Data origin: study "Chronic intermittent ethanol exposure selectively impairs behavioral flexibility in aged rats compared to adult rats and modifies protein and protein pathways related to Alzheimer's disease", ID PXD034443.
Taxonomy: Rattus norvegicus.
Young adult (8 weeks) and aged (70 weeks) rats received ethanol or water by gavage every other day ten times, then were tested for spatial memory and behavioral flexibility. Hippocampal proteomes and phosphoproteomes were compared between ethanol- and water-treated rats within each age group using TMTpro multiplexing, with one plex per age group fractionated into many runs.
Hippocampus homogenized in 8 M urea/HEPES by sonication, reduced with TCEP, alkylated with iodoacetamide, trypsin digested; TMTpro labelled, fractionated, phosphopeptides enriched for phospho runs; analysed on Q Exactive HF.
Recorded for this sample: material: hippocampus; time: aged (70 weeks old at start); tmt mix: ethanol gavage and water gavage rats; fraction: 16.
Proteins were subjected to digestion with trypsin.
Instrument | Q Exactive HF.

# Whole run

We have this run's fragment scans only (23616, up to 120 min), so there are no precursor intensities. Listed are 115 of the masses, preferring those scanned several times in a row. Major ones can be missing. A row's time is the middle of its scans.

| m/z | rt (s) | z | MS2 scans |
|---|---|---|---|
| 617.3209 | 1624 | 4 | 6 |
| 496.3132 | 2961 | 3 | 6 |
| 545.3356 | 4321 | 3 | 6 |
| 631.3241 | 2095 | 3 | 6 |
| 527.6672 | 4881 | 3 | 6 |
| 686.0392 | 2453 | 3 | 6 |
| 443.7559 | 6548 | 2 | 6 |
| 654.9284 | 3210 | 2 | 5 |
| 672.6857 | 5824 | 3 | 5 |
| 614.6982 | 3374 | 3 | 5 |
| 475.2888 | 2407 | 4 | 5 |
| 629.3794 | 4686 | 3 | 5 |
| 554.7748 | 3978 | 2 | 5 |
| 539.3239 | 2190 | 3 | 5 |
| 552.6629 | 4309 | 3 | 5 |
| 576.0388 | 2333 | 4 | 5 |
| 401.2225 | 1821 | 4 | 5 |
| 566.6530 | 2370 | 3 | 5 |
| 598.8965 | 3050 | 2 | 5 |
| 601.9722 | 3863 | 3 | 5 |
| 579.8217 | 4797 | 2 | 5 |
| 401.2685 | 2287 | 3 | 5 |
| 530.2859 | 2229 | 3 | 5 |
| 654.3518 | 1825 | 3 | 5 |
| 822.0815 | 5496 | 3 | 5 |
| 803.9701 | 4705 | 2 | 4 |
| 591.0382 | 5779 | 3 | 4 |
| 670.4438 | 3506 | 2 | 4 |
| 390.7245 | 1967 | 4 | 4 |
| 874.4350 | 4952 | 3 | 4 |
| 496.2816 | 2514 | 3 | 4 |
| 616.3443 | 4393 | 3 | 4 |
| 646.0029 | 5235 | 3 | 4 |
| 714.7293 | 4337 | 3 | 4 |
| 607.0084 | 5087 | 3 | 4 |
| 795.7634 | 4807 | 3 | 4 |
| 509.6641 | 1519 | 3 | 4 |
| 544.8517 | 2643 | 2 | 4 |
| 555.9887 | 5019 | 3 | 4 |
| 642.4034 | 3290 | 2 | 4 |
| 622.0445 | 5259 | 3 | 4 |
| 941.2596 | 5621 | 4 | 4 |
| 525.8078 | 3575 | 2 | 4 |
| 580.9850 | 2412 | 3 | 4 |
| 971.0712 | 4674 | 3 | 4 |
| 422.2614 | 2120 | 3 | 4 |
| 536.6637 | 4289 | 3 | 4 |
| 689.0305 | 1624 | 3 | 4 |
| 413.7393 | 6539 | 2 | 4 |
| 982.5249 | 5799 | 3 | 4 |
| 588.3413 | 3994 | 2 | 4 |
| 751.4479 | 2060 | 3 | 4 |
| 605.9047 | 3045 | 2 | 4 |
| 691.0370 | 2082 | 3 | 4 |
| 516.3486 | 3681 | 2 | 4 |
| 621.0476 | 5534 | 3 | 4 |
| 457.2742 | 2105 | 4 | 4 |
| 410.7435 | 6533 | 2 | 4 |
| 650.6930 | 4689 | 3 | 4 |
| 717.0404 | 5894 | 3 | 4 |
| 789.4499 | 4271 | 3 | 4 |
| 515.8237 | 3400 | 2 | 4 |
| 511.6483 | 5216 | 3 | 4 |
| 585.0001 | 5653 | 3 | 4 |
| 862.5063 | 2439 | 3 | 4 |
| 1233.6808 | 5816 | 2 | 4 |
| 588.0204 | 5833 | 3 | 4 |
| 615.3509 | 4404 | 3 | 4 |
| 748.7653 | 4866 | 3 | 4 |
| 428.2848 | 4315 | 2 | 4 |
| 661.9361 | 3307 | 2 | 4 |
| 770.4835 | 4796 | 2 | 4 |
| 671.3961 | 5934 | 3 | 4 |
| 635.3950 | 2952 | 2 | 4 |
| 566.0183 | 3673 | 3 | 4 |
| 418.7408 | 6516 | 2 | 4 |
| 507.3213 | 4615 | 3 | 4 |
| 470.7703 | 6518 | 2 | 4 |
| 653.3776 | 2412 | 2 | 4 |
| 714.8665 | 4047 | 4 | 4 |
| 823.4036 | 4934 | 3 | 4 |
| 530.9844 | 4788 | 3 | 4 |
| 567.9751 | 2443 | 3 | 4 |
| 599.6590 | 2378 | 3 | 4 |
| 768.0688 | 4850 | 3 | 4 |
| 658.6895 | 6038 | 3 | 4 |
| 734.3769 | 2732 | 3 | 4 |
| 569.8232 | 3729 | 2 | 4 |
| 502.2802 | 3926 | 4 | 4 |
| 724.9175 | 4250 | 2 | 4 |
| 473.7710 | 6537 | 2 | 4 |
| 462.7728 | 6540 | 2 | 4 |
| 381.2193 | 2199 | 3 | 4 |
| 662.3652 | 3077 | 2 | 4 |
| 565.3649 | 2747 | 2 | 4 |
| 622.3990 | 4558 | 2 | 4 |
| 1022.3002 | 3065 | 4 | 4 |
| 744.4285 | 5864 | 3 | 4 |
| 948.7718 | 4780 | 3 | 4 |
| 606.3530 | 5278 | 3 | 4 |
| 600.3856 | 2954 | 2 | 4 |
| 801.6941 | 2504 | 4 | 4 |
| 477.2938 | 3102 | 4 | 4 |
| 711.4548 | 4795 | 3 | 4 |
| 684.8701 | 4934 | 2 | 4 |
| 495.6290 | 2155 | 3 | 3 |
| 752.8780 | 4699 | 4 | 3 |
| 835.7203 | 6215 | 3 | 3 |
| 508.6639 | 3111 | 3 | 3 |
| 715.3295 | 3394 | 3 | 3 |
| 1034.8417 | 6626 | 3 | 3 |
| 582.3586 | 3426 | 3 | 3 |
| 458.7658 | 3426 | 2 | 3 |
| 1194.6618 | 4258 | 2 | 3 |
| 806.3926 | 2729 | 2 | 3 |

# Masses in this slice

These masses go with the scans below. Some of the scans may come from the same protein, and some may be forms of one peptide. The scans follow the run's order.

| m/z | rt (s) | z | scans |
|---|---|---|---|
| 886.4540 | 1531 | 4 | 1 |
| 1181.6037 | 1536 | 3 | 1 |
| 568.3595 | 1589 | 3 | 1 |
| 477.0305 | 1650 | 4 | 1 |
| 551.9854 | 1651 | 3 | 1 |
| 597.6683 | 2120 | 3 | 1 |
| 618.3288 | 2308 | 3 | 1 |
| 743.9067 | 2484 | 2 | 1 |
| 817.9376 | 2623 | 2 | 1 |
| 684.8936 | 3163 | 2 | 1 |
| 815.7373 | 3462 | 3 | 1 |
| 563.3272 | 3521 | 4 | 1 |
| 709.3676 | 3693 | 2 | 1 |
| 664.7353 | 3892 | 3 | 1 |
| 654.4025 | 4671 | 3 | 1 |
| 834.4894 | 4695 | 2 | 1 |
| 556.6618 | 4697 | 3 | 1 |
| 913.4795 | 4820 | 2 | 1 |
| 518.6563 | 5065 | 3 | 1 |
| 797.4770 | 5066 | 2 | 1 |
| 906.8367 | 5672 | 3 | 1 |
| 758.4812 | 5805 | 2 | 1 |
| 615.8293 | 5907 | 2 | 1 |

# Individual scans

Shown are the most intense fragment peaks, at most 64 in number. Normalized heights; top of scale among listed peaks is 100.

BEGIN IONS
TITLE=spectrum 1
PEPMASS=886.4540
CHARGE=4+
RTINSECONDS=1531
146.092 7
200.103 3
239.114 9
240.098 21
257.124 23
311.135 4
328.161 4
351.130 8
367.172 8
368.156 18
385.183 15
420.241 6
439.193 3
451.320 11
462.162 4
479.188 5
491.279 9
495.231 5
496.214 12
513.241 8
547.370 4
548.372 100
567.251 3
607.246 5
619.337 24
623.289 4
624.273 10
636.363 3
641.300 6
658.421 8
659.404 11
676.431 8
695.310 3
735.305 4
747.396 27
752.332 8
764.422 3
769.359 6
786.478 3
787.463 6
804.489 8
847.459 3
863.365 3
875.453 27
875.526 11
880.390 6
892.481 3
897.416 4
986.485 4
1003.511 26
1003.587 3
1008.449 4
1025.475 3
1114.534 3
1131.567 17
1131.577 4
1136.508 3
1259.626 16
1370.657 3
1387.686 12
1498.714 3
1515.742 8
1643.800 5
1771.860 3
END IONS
Matched peaks:
m/z 200.103: int(AQ)
m/z 257.124: int(QQ)
m/z 328.161: int(AQQ)
m/z 385.183: int(QQQ)
m/z 420.241: b1
m/z 451.320: y1
m/z 491.279: b2
m/z 513.241: int(QQQQ)
m/z 548.372: y2
m/z 619.337: b3
m/z 658.421: y3-H2O
m/z 659.404: y3-NH3
m/z 676.431: y3
m/z 747.396: b4
m/z 786.478: y4-H2O
m/z 787.463: y4-NH3
m/z 804.489: y4
m/z 847.459: a5
m/z 875.453: b5
m/z 875.526: y5
m/z 986.485: b6-NH3
m/z 1003.511: b6
m/z 1003.587: y6
m/z 1114.534: b7-NH3
m/z 1131.567: b7
m/z 1259.626: b8
m/z 1370.657: b9-NH3
m/z 1387.686: b9
m/z 1498.714: b10-NH3
m/z 1515.742: b10
m/z 1643.800: b11
m/z 1771.860: b12
Leading candidate: (tmtpro)-DAQQQQQQQQQQQQQQQQQAQQPK(tmtpro)
Est. probability: 0.99
Source protein: Cyclin-K (Ccnk, A1L1L5)

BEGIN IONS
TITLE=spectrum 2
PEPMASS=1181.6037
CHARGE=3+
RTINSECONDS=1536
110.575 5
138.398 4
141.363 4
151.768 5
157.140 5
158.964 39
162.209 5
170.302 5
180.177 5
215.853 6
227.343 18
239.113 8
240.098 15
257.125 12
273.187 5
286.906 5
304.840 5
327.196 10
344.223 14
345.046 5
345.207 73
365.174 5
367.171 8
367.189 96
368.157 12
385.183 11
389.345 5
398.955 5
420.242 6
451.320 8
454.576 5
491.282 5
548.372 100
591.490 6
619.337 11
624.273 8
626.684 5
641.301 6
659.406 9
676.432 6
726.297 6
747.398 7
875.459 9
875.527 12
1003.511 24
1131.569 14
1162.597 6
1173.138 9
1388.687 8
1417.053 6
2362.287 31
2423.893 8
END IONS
Same neutral mass as scan 1, in a different charge state and at about the same time. The peaks in common include that scan's b4, b5, b6, b7, y1, y2, y3 and y5.
Matched peaks:
m/z 385.183: int(QQQ)
m/z 420.242: b1
m/z 451.320: y1
m/z 491.282: b2
m/z 548.372: y2
m/z 619.337: b3
m/z 659.406: y3-NH3
m/z 676.432: y3
m/z 747.398: b4
m/z 875.459: b5
m/z 875.527: y5
m/z 1003.511: b6
m/z 1131.569: b7
Leading candidate: (tmtpro)-DAQQQQQQQQQQQQQQQQQAQQPK(tmtpro)
Est. probability: 0.90
Source protein: Cyclin-K (Ccnk, A1L1L5)

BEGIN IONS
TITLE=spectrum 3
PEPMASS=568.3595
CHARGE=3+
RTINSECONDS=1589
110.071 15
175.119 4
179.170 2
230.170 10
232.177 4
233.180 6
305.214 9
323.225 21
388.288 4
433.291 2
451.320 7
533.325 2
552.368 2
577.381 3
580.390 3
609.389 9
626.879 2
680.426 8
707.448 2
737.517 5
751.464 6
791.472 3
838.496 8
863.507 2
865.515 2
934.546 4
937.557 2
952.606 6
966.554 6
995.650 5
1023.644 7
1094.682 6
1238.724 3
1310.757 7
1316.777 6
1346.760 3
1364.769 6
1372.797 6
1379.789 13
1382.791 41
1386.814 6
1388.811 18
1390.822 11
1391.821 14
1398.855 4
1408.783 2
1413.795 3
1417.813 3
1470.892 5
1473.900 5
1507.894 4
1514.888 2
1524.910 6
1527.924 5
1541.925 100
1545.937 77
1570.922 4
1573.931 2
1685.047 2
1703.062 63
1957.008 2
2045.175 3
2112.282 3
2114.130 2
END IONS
Matched peaks:
m/z 305.214: tag ion
m/z 433.291: b2²⁺
m/z 451.320: y1
m/z 626.879: b6²⁺
m/z 737.517: b1
m/z 751.464: y4
m/z 838.496: y5
m/z 952.606: b3
m/z 966.554: y6
m/z 1703.062: parent
Leading candidate: (tmtpro)-K(tmtpro)QSNSVK(tmtpro)
Est. probability: 0.90
Source protein: Small EDRK-rich factor-like N-terminal domain-containing protein (ENSRNOG00000067831, A0A8I5ZPE8)

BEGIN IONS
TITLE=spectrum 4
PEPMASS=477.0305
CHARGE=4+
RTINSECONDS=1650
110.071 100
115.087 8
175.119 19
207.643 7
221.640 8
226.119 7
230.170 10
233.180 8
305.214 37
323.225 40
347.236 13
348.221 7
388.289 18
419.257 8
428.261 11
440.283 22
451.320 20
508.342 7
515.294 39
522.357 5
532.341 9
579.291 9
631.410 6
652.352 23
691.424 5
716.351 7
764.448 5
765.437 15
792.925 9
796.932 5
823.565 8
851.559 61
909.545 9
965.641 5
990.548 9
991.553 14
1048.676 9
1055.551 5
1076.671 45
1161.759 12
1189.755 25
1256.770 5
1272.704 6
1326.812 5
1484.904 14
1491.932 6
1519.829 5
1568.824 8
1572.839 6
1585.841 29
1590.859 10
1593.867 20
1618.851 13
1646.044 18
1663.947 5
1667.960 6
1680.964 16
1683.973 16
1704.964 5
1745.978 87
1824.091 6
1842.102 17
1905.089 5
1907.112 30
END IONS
Matched peaks:
m/z 110.071: immonium H
m/z 175.119: y1
m/z 305.214: tag ion
m/z 419.257: b1
m/z 428.261: y4-CH4SO
m/z 515.294: y5-CH4SO
m/z 579.291: y5
m/z 652.352: y6-CH4SO
m/z 716.351: y6
m/z 765.437: y7-CH4SO
m/z 823.565: a2
m/z 851.559: b2
m/z 990.548: y9-CH4SO
m/z 1048.676: a4
m/z 1076.671: b4
m/z 1161.759: a5
m/z 1189.755: b5
m/z 1326.812: b6
m/z 1905.089: parent
Leading candidate: (tmtpro)-NK(tmtpro)PQLHSM(ox)VAR
Est. probability: 0.99
Source protein: PiggyBac transposable element derived 5 (Pgbd5, D3ZSZ4)

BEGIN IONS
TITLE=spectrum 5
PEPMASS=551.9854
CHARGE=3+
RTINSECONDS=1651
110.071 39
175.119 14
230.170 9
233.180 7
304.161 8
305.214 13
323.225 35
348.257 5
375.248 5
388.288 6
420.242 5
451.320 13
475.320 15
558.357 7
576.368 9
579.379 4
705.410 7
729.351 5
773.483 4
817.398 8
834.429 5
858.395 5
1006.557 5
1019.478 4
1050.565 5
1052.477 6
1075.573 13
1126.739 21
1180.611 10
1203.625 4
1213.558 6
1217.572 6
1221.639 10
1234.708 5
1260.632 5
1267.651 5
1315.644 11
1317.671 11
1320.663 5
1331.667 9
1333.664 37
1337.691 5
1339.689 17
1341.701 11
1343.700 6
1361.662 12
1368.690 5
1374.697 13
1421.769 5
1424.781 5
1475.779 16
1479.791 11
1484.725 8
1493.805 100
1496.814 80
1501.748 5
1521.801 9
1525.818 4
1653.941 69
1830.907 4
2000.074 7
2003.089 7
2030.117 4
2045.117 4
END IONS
Matched peaks:
m/z 305.214: tag ion
m/z 420.242: b1
m/z 451.320: y1
m/z 579.379: y2
m/z 817.398: b4-NH3
m/z 834.429: b4
m/z 1075.573: b6
m/z 1203.625: b7
m/z 1234.708: y7
m/z 1653.941: parent
Leading candidate: (tmtpro)-DREELQQK(tmtpro)
Est. probability: 0.90
Source protein: A-kinase anchor protein 13 (Akap13, F1M3G7)

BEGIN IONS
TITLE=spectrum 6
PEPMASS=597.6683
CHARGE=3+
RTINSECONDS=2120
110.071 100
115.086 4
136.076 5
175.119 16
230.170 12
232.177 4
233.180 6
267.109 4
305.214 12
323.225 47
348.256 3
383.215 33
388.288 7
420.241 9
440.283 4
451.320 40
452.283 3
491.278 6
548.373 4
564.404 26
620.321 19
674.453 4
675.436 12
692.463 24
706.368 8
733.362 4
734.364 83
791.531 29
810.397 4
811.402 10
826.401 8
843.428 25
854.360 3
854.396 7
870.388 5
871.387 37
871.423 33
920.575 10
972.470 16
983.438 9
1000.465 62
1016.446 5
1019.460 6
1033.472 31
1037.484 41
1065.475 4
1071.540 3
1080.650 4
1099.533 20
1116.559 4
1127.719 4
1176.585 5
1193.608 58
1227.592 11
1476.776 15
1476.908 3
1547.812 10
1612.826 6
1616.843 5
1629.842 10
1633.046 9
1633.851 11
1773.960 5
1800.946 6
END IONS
Matched peaks:
m/z 110.071: immonium H
m/z 267.109: int(HE)
m/z 305.214: tag ion
m/z 420.241: b1
m/z 451.320: y1
m/z 491.278: b2
m/z 564.404: y2
m/z 620.321: b3
m/z 674.453: y3-H2O
m/z 675.436: y3-NH3
m/z 692.463: y3
m/z 706.368: a4
m/z 734.364: b4
m/z 791.531: y4
m/z 843.428: a5
m/z 854.396: b5-NH3
m/z 871.423: b5
m/z 920.575: y5
m/z 972.470: a6
m/z 983.438: b6-NH3
m/z 1000.465: b6
m/z 1071.540: a7
m/z 1099.533: b7
m/z 1227.592: b8
Leading candidate: (tmtpro)-DAENHEVQLK(tmtpro)
Est. probability: 0.99
Source protein: Nuclear migration protein nudC (Nudc, Q63525)

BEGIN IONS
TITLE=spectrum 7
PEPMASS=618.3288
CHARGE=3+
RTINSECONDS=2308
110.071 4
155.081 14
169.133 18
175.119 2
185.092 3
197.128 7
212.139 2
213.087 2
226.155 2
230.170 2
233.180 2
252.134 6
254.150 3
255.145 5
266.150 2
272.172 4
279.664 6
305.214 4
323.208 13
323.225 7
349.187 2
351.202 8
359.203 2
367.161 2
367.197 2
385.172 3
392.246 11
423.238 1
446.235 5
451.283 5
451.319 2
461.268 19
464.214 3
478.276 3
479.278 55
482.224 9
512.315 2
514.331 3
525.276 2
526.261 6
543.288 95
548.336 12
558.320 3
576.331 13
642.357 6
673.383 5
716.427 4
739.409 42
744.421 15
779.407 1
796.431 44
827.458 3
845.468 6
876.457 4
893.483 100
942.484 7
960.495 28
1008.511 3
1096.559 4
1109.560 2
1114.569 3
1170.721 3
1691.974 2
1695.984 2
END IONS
Matched peaks:
m/z 155.081: int(PG)
m/z 169.133: int(PV-CO)
m/z 175.119: y1
m/z 185.092: int(SP)
m/z 197.128: int(PV)
m/z 213.087: int(DP)
m/z 252.134: int(PGP)
m/z 254.150: int(GPV)
m/z 255.145: y2-NH3
m/z 266.150: int(PPA)
m/z 272.172: y2
m/z 305.214: tag ion
m/z 351.202: int(PGPV)
m/z 359.203: y3
m/z 367.161: int(DPGP)
m/z 367.197: int(PPAT)
m/z 385.172: int(PATD)
m/z 392.246: b1
m/z 446.235: y4
m/z 451.283: a2
m/z 461.268: b2-H2O
m/z 479.278: b2
m/z 482.224: int(PPATD)
m/z 525.276: y5-H2O
m/z 526.261: y5-NH3
m/z 543.288: y5
m/z 548.336: a3
m/z 558.320: b3-H2O
m/z 576.331: b3
m/z 642.357: y6
m/z 673.383: b4
m/z 716.427: a5
m/z 739.409: y7
m/z 744.421: b5
m/z 779.407: y8-NH3
m/z 796.431: y8
m/z 827.458: b6-H2O
m/z 845.468: b6
m/z 876.457: y9-NH3
m/z 893.483: y9
m/z 942.484: b7-H2O
m/z 960.495: b7
m/z 1008.511: y10
m/z 1096.559: b9-H2O
m/z 1109.560: y11
m/z 1114.569: b9
Leading candidate: (tmtpro)-SSPPATDPGPVPSSPR
Est. probability: 0.99
Source protein: UBX domain-containing protein 1 (Ubxn1, Q499N6)

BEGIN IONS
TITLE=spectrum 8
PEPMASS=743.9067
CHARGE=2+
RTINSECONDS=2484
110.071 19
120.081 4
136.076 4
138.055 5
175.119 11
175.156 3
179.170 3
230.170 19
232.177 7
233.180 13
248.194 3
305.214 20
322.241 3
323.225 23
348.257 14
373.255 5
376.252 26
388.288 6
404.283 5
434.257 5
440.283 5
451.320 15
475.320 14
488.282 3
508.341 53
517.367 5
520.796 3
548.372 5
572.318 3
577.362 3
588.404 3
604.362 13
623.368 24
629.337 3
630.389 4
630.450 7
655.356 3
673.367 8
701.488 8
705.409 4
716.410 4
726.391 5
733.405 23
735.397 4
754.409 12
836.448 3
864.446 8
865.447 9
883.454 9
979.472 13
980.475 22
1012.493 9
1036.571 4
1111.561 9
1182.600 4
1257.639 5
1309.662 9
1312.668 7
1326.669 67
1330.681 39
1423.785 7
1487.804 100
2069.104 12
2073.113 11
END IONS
Matched peaks:
m/z 305.214: tag ion
m/z 348.257: a1
m/z 376.252: b1
m/z 451.320: y1
m/z 475.320: b2
m/z 508.341: y2
m/z 604.362: b3
m/z 623.368: y3
m/z 705.409: a4
m/z 733.405: b4
m/z 735.397: parent-NH3²⁺
m/z 754.409: y4
m/z 836.448: a5
m/z 864.446: b5
m/z 865.447: y5-H2O
m/z 883.454: y5
m/z 979.472: b6
m/z 1012.493: y6
m/z 1111.561: y7
Leading candidate: (tmtpro)-AVEEMN(deam)GK(tmtpro)
Est. probability: 0.99
Source protein: Polyadenylate-binding protein (Pabpc4, G3V9N0)

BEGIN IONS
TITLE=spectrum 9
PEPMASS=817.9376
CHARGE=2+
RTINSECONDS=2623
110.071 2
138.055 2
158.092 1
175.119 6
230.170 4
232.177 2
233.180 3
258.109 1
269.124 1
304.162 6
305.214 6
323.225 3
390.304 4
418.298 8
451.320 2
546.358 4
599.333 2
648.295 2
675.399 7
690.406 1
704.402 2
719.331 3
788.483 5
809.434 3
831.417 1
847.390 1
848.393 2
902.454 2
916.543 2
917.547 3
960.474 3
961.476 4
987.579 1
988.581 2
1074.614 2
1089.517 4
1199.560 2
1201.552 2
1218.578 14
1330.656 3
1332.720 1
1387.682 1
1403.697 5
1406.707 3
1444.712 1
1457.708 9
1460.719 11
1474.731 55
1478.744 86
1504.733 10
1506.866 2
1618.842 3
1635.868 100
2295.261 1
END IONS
Matched peaks:
m/z 158.092: y1-NH3
m/z 175.119: y1
m/z 304.162: y2
m/z 305.214: tag ion
m/z 390.304: a1
m/z 418.298: b1
m/z 546.358: b2
m/z 648.295: y5
m/z 675.399: b3
m/z 719.331: y6
m/z 788.483: b4
m/z 847.390: y7
m/z 916.543: b5
m/z 917.547: b5+i
m/z 960.474: y8
m/z 987.579: b6
m/z 1074.614: b7
m/z 1089.517: y9
m/z 1199.560: y10-H2O
Leading candidate: (tmtpro)-IQELQASQEER
Est. probability: 0.99
Source protein: Mitotic arrest deficient 1 like 1 (Mad1l1, A0A8I6A596)

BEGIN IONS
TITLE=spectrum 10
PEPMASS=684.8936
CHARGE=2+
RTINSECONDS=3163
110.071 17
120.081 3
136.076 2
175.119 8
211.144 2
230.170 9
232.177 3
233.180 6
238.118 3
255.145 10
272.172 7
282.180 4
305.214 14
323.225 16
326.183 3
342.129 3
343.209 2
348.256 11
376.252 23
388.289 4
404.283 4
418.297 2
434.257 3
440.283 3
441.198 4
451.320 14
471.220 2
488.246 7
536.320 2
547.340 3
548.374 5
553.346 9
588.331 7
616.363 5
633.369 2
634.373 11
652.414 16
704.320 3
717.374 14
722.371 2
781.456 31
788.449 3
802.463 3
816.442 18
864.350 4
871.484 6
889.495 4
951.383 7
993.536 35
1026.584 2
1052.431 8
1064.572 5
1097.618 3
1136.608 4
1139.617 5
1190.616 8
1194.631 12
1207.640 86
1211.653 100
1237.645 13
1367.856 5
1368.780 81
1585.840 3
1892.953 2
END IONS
Matched peaks:
m/z 175.119: y1
m/z 255.145: y2-NH3
m/z 272.172: y2
m/z 282.180: int(PLA)
m/z 305.214: tag ion
m/z 326.183: y3-NH3
m/z 342.129: int(PDE)
m/z 343.209: y3
m/z 348.256: a1
m/z 376.252: b1
m/z 441.198: int(PDEV)
m/z 536.320: y5-NH3
m/z 553.346: y5
m/z 588.331: b3
m/z 652.414: y6
m/z 717.374: b4
m/z 781.456: y7
m/z 788.449: a5
m/z 816.442: b5
m/z 993.536: y9
m/z 1026.584: b7
m/z 1097.618: b8
m/z 1368.780: parent
Leading candidate: (tmtpro)-APDEVPLAPR
Est. probability: 0.99
Source protein: Adenosine 3'-phospho 5'-phosphosulfate transporter 1 (Slc35b2, F7FLA1)

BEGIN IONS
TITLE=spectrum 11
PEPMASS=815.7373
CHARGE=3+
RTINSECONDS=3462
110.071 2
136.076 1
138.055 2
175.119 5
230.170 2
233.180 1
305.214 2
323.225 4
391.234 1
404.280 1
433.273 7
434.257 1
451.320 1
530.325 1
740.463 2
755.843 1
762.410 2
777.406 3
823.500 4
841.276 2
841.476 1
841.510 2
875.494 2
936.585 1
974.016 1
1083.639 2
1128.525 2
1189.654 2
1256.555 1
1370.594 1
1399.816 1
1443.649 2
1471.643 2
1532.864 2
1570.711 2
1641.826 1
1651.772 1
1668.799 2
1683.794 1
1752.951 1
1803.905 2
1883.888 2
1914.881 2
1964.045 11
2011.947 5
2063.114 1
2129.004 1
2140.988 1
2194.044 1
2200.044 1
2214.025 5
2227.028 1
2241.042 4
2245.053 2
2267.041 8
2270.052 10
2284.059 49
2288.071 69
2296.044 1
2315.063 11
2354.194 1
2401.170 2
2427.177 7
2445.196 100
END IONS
Matched peaks:
m/z 175.119: y1
m/z 305.214: tag ion
m/z 434.257: b1
m/z 762.410: y8
m/z 777.406: b4
m/z 875.494: y9
m/z 1189.654: y12
m/z 1256.555: b8
m/z 1370.594: b9
m/z 1443.649: a10
m/z 1471.643: b10
m/z 1570.711: b11
m/z 1651.772: y16-NH3
m/z 1668.799: y16
m/z 1683.794: b12
m/z 1883.888: y18
m/z 1914.881: b15
m/z 2011.947: y19
m/z 2129.004: b17
m/z 2200.044: b18
m/z 2445.196: parent
Leading candidate: (tmtpro)-EQSQPC(cam)AENTVLSSGLTAAR and a sodium ion in place of a proton (+21.982 Da), position not fixed by the fragments
Est. probability: 0.40
Source protein: Casein kinase II subunit alpha (Csnk2a2, F7FH41), if the peptide is right

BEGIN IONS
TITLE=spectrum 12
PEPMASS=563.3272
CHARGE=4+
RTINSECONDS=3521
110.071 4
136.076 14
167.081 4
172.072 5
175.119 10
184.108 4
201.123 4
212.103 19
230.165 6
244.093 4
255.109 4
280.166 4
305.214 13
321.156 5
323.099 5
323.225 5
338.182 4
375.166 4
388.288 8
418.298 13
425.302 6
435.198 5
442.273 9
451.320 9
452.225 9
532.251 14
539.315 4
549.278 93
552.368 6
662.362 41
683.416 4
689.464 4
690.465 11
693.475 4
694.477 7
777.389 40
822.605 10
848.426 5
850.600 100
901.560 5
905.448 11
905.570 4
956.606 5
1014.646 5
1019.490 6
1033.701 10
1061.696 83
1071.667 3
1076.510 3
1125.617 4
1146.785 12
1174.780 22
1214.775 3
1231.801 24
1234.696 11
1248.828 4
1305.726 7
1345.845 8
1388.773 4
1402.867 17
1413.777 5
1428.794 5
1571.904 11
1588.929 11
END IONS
Matched peaks:
m/z 136.076: immonium Y
m/z 172.072: int(GN)
m/z 175.119: y1
m/z 184.108: int(PN-CO)
m/z 212.103: int(PN)
m/z 244.093: int(GAD)
m/z 305.214: tag ion
m/z 321.156: y2-NH3
m/z 338.182: y2
m/z 375.166: int(PNY)
m/z 418.298: b1
m/z 435.198: y3-NH3
m/z 452.225: y3
m/z 532.251: y4-NH3
m/z 549.278: y4
m/z 662.362: y5
m/z 777.389: y6
m/z 822.605: a2
m/z 848.426: y7
m/z 850.600: b2
m/z 905.448: y8
m/z 1019.490: y9
m/z 1033.701: a4
m/z 1061.696: b4
m/z 1076.510: y10
m/z 1146.785: a5
m/z 1174.780: b5
m/z 1214.775: b6-NH3
m/z 1231.801: b6
m/z 1345.845: b7
m/z 1402.867: b8
m/z 1571.904: b10-NH3
m/z 1588.929: b10
Leading candidate: (tmtpro)-LK(tmtpro)PNLGNGADLPNYR
Est. probability: 0.99
Source protein: Nuclear migration protein nudC (Nudc, Q63525)

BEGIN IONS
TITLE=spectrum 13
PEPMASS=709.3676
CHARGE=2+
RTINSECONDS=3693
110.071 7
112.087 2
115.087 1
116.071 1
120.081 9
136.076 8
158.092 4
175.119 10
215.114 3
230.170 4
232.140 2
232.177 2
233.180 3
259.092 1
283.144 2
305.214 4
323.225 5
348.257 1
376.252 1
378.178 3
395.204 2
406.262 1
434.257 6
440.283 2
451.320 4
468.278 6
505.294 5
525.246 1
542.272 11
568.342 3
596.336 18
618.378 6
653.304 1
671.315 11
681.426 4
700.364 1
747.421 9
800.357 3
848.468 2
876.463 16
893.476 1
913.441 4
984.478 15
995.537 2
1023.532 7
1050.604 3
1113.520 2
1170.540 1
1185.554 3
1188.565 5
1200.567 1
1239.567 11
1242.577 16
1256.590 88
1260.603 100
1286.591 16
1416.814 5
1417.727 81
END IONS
Matched peaks:
m/z 112.087: immonium R-NH3
m/z 120.081: immonium F
m/z 136.076: immonium Y
m/z 158.092: y1-NH3
m/z 175.119: y1
m/z 215.114: y2-NH3
m/z 232.140: y2
m/z 305.214: tag ion
m/z 378.178: y3-NH3
m/z 395.204: y3
m/z 406.262: a1
m/z 434.257: b1
m/z 505.294: b2
m/z 525.246: y4-NH3
m/z 542.272: y4
m/z 618.378: b3
m/z 653.304: y5-H2O
m/z 671.315: y5
m/z 700.364: parent-H2O²⁺
m/z 747.421: b4
m/z 800.357: y6
m/z 848.468: a5
m/z 876.463: b5
m/z 913.441: y7
m/z 984.478: y8
m/z 995.537: a6
m/z 1023.532: b6
m/z 1417.727: parent
Leading candidate: (tmtpro)-EALEEFYGR
Est. probability: 0.99
Source protein: diphthine methyl ester synthase (Dph5, F7F6W5)

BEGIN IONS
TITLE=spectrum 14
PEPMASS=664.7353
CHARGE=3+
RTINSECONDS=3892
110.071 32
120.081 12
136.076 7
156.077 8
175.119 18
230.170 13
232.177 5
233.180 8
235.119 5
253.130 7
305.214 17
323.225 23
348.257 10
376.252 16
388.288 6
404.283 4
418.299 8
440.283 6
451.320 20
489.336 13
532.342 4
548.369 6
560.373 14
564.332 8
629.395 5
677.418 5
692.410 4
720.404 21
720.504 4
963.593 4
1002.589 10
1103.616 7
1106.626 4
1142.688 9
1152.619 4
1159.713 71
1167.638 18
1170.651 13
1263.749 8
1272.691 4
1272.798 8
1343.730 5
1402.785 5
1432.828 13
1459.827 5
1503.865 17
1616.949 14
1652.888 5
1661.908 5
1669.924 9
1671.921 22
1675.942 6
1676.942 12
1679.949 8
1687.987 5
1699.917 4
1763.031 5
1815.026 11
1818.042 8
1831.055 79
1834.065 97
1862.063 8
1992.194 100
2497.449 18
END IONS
Matched peaks:
m/z 175.119: y1
m/z 305.214: tag ion
m/z 348.257: a1
m/z 376.252: b1
m/z 489.336: b2
m/z 560.373: b3
m/z 692.410: a4
m/z 720.404: b4
m/z 720.504: y3
m/z 963.593: y5
m/z 1142.688: y7-NH3
m/z 1159.713: y7
m/z 1272.691: b9
m/z 1272.798: y8
m/z 1432.828: y9
m/z 1503.865: y10
m/z 1616.949: y11
m/z 1992.194: parent
Leading candidate: (tmtpro)-ALAC(cam)IPVNELK(tmtpro)R
Est. probability: 0.99
Source protein: Peptide-N(4)-(N-acetyl-beta-glucosaminyl)asparagine amidase (Ngly1, Q5XI55)

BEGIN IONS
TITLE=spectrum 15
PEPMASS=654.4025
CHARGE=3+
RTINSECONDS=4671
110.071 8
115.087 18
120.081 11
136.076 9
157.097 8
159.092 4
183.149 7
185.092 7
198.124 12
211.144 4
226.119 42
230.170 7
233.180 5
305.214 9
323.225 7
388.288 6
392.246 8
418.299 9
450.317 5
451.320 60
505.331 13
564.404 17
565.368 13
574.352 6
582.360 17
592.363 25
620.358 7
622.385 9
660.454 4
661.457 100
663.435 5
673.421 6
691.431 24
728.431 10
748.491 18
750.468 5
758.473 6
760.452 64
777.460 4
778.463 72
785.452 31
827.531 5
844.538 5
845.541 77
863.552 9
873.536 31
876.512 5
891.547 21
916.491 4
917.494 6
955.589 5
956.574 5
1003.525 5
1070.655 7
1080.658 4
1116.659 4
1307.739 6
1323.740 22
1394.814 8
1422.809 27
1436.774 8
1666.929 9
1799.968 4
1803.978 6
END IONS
Matched peaks:
m/z 157.097: int(PS-CO)
m/z 183.149: int(IP-CO)
m/z 185.092: int(PS)
m/z 198.124: int(PQ-CO)
m/z 211.144: int(IP)
m/z 226.119: int(PQ)
m/z 305.214: tag ion
m/z 392.246: b1
m/z 451.320: y1
m/z 505.331: b2
m/z 564.404: y2
m/z 574.352: b3-H2O
m/z 592.363: b3
m/z 661.457: y3
m/z 663.435: a4
m/z 673.421: b4-H2O
m/z 691.431: b4
m/z 748.491: y4
m/z 750.468: a5
m/z 760.452: b5-H2O
m/z 778.463: b5
m/z 827.531: y5-H2O
m/z 845.541: y5
m/z 863.552: a6
m/z 873.536: b6-H2O
m/z 891.547: b6
m/z 955.589: y6-H2O
m/z 956.574: y6-NH3
m/z 1070.655: y7
m/z 1116.659: b8
Leading candidate: (tmtpro)-SLSVSIPQPSPLK(tmtpro)
Est. probability: 0.99
Source protein: Aggrecan core protein (Acan, P07897)

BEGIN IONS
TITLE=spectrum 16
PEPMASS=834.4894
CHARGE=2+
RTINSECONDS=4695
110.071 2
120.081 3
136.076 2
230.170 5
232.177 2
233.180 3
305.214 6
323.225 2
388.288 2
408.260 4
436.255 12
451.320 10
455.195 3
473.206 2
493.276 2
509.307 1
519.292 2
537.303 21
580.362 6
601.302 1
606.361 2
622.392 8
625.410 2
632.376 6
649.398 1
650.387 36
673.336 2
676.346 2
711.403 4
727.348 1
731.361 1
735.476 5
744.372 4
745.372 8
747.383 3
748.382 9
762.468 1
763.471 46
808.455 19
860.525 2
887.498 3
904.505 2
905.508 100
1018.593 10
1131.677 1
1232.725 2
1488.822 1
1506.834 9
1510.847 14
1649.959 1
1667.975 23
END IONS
Matched peaks:
m/z 305.214: tag ion
m/z 408.260: a1
m/z 436.255: b1
m/z 451.320: y1
m/z 455.195: int(PPME)
m/z 509.307: a2
m/z 519.292: b2-H2O
m/z 537.303: b2
m/z 580.362: y2
m/z 622.392: a3
m/z 632.376: b3-H2O
m/z 650.387: b3
m/z 711.403: y3
m/z 735.476: a4
m/z 763.471: b4
m/z 808.455: y4
m/z 860.525: b5
m/z 887.498: y5-H2O
m/z 905.508: y5
m/z 1018.593: y6
m/z 1131.677: y7
m/z 1232.725: y8
m/z 1667.975: parent
Leading candidate: (tmtpro)-MTILPPMEK(tmtpro)
Est. probability: 0.99
Source protein: Alanine aminotransferase 1 (Gpt, P25409)

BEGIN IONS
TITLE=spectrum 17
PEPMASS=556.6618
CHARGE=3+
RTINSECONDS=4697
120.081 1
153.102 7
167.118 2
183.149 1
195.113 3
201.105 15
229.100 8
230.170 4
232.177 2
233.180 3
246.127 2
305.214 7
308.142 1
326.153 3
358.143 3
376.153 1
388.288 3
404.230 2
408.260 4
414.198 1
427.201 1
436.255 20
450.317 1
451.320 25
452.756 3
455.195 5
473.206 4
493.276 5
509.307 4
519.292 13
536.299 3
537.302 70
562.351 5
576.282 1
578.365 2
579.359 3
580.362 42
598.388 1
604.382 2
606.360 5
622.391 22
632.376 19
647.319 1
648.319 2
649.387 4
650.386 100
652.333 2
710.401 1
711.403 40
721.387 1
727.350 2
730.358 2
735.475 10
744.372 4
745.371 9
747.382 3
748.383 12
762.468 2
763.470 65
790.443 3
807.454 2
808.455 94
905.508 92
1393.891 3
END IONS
The same neutral mass as scan 16, at another charge and at about the same time. Shared peaks include that scan's b2, b3, b4, y1, y2, y3, y4 and y5.
Matched peaks:
m/z 167.118: int(PP-CO)
m/z 195.113: int(PP)
m/z 201.105: int(PM-CO)
m/z 229.100: int(PM)
m/z 305.214: tag ion
m/z 326.153: int(PPM)
m/z 358.143: int(PME)
m/z 408.260: a1
m/z 436.255: b1
m/z 451.320: y1
m/z 455.195: int(PPME)
m/z 509.307: a2
m/z 519.292: b2-H2O
m/z 537.302: b2
m/z 562.351: y2-H2O
m/z 580.362: y2
m/z 622.391: a3
m/z 632.376: b3-H2O
m/z 650.386: b3
m/z 711.403: y3
m/z 735.475: a4
m/z 763.470: b4
m/z 790.443: y4-H2O
m/z 808.455: y4
m/z 905.508: y5
Leading candidate: (tmtpro)-MTILPPMEK(tmtpro)
Est. probability: 0.99
Source protein: Alanine aminotransferase 1 (Gpt, P25409)

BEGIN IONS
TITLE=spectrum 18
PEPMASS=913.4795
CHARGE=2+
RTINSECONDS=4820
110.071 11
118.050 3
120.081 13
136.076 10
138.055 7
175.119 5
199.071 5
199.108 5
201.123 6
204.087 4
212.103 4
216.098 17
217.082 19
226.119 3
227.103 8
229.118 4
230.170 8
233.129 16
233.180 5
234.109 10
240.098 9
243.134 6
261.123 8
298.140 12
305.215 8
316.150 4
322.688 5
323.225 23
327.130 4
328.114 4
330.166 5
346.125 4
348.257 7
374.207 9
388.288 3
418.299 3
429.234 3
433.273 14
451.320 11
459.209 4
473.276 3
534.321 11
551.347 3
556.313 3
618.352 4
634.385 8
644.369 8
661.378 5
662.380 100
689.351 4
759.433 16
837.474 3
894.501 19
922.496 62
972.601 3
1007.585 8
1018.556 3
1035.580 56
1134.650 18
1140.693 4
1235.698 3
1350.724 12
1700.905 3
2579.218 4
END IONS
Matched peaks:
m/z 136.076: immonium Y
m/z 201.123: int(VT)
m/z 216.098: y2-H2O
m/z 217.082: y2-NH3
m/z 226.119: int(QP)
m/z 229.118: int(DL)
m/z 233.129: int(PY-CO)
m/z 234.109: y2
m/z 243.134: int(LE)
m/z 261.123: int(PY)
m/z 298.140: int(VTD-H2O)
m/z 305.215: tag ion
m/z 316.150: int(VTD)
m/z 330.166: int(TDL)
m/z 346.125: y3-NH3
m/z 374.207: int(PYL)
m/z 429.234: int(LVTD)
m/z 433.273: b1
m/z 459.209: y4-NH3
m/z 473.276: int(PYLV)
m/z 534.321: b2
m/z 634.385: a3
m/z 644.369: b3-H2O
m/z 662.380: b3
m/z 689.351: int(PYLVTD)
m/z 759.433: b4
m/z 894.501: a5
m/z 922.496: b5
m/z 1007.585: a6
m/z 1018.556: b6-NH3
m/z 1035.580: b6
m/z 1134.650: b7
m/z 1235.698: b8
m/z 1350.724: b9
Leading candidate: (tmtpro)-QTQPYLVTDLEQS
Est. probability: 0.99
Source protein: Apoptosis-associated speck-like protein containing a CARD (Pycard, Q8CHK8)

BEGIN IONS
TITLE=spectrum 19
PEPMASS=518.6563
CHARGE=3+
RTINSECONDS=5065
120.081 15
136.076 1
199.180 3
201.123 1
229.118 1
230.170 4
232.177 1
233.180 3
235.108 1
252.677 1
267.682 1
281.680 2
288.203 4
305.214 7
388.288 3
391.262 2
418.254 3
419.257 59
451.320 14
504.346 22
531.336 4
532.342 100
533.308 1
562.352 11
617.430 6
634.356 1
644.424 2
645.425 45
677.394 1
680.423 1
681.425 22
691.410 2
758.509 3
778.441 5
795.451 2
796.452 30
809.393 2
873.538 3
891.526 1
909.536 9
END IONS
Matched peaks:
m/z 120.081: immonium F
m/z 201.123: int(ID-CO)
m/z 229.118: int(ID)
m/z 267.682: y2²⁺
m/z 305.214: tag ion
m/z 391.262: a1
m/z 419.257: b1
m/z 451.320: y1
m/z 504.346: a2
m/z 532.342: b2
m/z 617.430: a3
m/z 645.425: b3
m/z 681.425: y3
m/z 758.509: b4
m/z 778.441: y4-H2O
m/z 796.452: y4
m/z 873.538: b5
m/z 891.526: y5-H2O
m/z 909.536: y5
Leading candidate: (tmtpro)-NILIDFT(-h2o)K(tmtpro)
Est. probability: 0.90
Source protein: Hexokinase-1 (Hk1, P05708) (or a close relative)

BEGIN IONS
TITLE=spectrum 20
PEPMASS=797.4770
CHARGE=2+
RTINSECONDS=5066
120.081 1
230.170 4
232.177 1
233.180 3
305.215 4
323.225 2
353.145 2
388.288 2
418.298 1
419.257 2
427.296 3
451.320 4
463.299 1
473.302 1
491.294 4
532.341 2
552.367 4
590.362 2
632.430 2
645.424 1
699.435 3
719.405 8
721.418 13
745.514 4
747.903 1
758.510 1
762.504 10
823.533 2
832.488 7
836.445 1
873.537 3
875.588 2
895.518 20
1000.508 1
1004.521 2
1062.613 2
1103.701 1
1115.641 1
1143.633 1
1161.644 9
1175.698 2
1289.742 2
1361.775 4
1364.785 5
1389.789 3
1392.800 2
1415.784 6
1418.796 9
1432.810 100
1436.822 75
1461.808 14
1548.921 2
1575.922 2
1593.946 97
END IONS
Matched peaks:
m/z 120.081: immonium F
m/z 305.215: tag ion
m/z 419.257: b1
m/z 451.320: y1
m/z 532.341: b2
m/z 552.367: y2
m/z 645.424: b3
m/z 699.435: y3
m/z 758.510: b4
m/z 836.445: y4
m/z 895.518: b5
m/z 1062.613: y6
m/z 1115.641: a7
m/z 1143.633: b7
m/z 1175.698: y7
m/z 1593.946: parent
Leading candidate: (tmtpro)-NILIDFTK(tmtpro) with a sodium ion in place of a proton (+21.982 Da); the site is not settled
Est. probability: 0.40
Source protein: Hexokinase-1 (Hk1, P05708) (or a close relative), if the peptide is right

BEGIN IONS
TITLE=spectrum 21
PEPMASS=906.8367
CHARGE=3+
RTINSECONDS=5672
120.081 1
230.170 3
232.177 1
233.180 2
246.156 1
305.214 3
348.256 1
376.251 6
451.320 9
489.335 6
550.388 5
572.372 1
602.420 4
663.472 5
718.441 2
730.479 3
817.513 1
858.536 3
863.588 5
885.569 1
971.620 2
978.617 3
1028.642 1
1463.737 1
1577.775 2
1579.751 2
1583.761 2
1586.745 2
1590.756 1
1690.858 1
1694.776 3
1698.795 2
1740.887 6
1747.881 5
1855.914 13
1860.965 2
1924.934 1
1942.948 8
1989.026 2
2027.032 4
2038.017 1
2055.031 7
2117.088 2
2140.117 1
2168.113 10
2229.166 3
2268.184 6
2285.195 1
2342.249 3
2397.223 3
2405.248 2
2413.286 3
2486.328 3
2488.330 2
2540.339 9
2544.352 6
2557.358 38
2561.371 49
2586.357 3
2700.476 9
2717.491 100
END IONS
Matched peaks:
m/z 305.214: tag ion
m/z 348.256: a1
m/z 376.251: b1
m/z 451.320: y1
m/z 489.335: b2
m/z 550.388: y2
m/z 602.420: b3
m/z 663.472: y3
m/z 730.479: b4
m/z 858.536: b5
m/z 863.588: y5
m/z 971.620: b6
m/z 978.617: y6
m/z 1028.642: b7
m/z 1463.737: y10
m/z 1577.775: y11
m/z 1690.858: y12
m/z 1740.887: b13
m/z 1747.881: y13
m/z 1855.914: b14
m/z 1860.965: y14
m/z 1924.934: b15-H2O
m/z 1942.948: b15
m/z 1989.026: y15
m/z 2038.017: b16-H2O
m/z 2117.088: y16
m/z 2268.184: b18
Leading candidate: (tmtpro)-AILQQLGLNSTC(cam)DDSILVK(tmtpro), carrying a sodium ion in place of a proton (+21.982 Da) at an undetermined site
Est. probability: 0.90
Source protein: Hexokinase-1 (Hk1, P05708)

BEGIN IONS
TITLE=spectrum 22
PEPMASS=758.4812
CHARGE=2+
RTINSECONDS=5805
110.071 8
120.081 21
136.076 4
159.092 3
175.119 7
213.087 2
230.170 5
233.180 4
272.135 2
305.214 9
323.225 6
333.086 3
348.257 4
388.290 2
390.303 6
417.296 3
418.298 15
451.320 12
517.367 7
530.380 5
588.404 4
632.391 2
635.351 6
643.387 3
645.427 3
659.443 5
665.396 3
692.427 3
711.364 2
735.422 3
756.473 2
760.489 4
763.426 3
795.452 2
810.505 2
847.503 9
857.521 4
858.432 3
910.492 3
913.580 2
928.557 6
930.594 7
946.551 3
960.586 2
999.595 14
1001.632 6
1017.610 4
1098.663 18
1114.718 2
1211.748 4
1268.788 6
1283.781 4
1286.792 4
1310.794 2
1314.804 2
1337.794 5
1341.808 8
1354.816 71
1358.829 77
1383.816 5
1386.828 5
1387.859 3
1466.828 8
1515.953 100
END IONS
Matched peaks:
m/z 175.119: y1
m/z 272.135: y2-NH3
m/z 305.214: tag ion
m/z 390.303: a1
m/z 418.298: b1
m/z 517.367: b2
m/z 588.404: b3
m/z 643.387: y6
m/z 659.443: b4
m/z 756.473: y7
m/z 760.489: b5
m/z 857.521: y8
m/z 928.557: y9
m/z 930.594: b7
m/z 999.595: y10
m/z 1001.632: b8
m/z 1098.663: y11
m/z 1114.718: b9
m/z 1515.953: parent
Leading candidate: (tmtpro)-LVAATLGAILNR
Est. probability: 0.99
Source protein: Hexokinase-1 (Hk1, P05708)

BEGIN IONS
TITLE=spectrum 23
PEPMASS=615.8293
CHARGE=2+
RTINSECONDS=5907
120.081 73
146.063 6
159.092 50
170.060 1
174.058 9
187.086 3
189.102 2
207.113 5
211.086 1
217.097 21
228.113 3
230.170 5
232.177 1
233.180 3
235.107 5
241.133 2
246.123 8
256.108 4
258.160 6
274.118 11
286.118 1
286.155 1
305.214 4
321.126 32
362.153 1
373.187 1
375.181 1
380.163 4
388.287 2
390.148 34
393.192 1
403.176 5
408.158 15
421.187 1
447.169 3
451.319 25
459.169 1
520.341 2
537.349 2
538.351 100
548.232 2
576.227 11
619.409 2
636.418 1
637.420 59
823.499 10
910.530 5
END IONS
Matched peaks:
m/z 120.081: immonium F
m/z 146.063: a1
m/z 159.092: immonium W
m/z 174.058: b1
m/z 207.113: int(FS-CO)
m/z 217.097: int(FS-H2O)
m/z 235.107: int(FS)
m/z 246.123: int(SW-CO)
m/z 256.108: int(SW-H2O)
m/z 258.160: int(WV-CO)
m/z 274.118: int(SW)
m/z 286.155: int(WV)
m/z 305.214: tag ion
m/z 321.126: b2
m/z 373.187: int(SWV)
m/z 380.163: a3
m/z 390.148: b3-H2O
m/z 403.176: int(FSW-H2O)
m/z 408.158: b3
m/z 421.187: int(FSW)
m/z 451.319: y1
m/z 520.341: y2-H2O
m/z 538.351: y2
m/z 576.227: b4-H2O
m/z 619.409: y3-H2O
m/z 637.420: y3
m/z 823.499: y4
m/z 910.530: y5
Leading candidate: (ac)-MFSWVSK(tmtpro)
Est. probability: 0.99
Source protein: EH domain-containing protein 1 (Ehd1, Q641Z6)

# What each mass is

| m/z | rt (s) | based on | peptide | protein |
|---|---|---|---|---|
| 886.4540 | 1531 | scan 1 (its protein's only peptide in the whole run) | (tmtpro)-DAQQQQQQQQQQQQQQQQQAQQPK(tmtpro) | Ccnk (rests on one peptide) |
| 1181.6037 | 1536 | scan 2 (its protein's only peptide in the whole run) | (tmtpro)-DAQQQQQQQQQQQQQQQQQAQQPK(tmtpro) | Ccnk (rests on one peptide) |
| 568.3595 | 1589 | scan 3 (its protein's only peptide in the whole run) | (tmtpro)-K(tmtpro)QSNSVK(tmtpro) | Small EDRK-rich factor-like N-terminal domain-containing protein (A0A8I5ZPE8) (rests on one peptide) |
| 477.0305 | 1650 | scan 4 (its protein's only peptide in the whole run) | (tmtpro)-NK(tmtpro)PQLHSM(ox)VAR | Pgbd5 (rests on one peptide) |
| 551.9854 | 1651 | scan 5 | (tmtpro)-DREELQQK(tmtpro) | Akap13 |
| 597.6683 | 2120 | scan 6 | (tmtpro)-DAENHEVQLK(tmtpro) | Nudc |
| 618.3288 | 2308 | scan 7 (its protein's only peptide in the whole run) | (tmtpro)-SSPPATDPGPVPSSPR | Ubxn1 (rests on one peptide) |
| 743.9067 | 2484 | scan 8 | (tmtpro)-AVEEMN(deam)GK(tmtpro) | Pabpc4 |
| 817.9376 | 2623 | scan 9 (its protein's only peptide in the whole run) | (tmtpro)-IQELQASQEER | Mad1l1 (rests on one peptide) |
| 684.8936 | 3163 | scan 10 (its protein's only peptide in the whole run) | (tmtpro)-APDEVPLAPR | Slc35b2 (rests on one peptide) |
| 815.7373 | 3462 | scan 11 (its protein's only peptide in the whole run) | (tmtpro)-EQSQPC(cam)AENTVLSSGLTAAR with a sodium ion in place of a proton (+21.982 Da) (unlocalised) (only a guess) | Csnk2a2, if the peptide is right (rests on one peptide) |
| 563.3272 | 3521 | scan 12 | (tmtpro)-LK(tmtpro)PNLGNGADLPNYR | Nudc |
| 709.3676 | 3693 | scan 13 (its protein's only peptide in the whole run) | (tmtpro)-EALEEFYGR | Dph5 (rests on one peptide) |
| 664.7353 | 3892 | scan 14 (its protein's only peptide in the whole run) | (tmtpro)-ALAC(cam)IPVNELK(tmtpro)R | Ngly1 (rests on one peptide) |
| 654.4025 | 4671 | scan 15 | (tmtpro)-SLSVSIPQPSPLK(tmtpro) | Acan |
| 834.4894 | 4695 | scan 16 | (tmtpro)-MTILPPMEK(tmtpro) | Gpt |
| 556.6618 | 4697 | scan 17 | (tmtpro)-MTILPPMEK(tmtpro) | Gpt |
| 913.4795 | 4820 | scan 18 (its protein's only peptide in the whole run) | (tmtpro)-QTQPYLVTDLEQS | Pycard (rests on one peptide) |
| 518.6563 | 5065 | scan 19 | (tmtpro)-NILIDFT(-h2o)K(tmtpro) | Hk1 (or a close relative) |
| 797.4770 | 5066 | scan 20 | (tmtpro)-NILIDFTK(tmtpro) with a sodium ion in place of a proton (+21.982 Da) (unlocalised) (only a guess) | Hk1 (or a close relative), if the peptide is right |
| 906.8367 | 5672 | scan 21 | (tmtpro)-AILQQLGLNSTC(cam)DDSILVK(tmtpro) with a sodium ion in place of a proton (+21.982 Da) (unlocalised) | Hk1 |
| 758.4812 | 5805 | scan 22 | (tmtpro)-LVAATLGAILNR | Hk1 |
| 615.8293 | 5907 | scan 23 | (ac)-MFSWVSK(tmtpro) | Ehd1 |

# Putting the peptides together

- Scans 6 and 12: 2 peptides of Nuclear migration protein nudC (Nudc, Q63525). These scans cover residues 124-133 and 160-174 of its 332 residues.
- Scans 19, 21 and 22: 3 peptides of Hexokinase-1 (Hk1, P05708). These scans cover residues 385-396, 756-763 and 802-820 of its 918 residues. 1 of the peptides could also come from a close relative. Scan 20 may belong here too.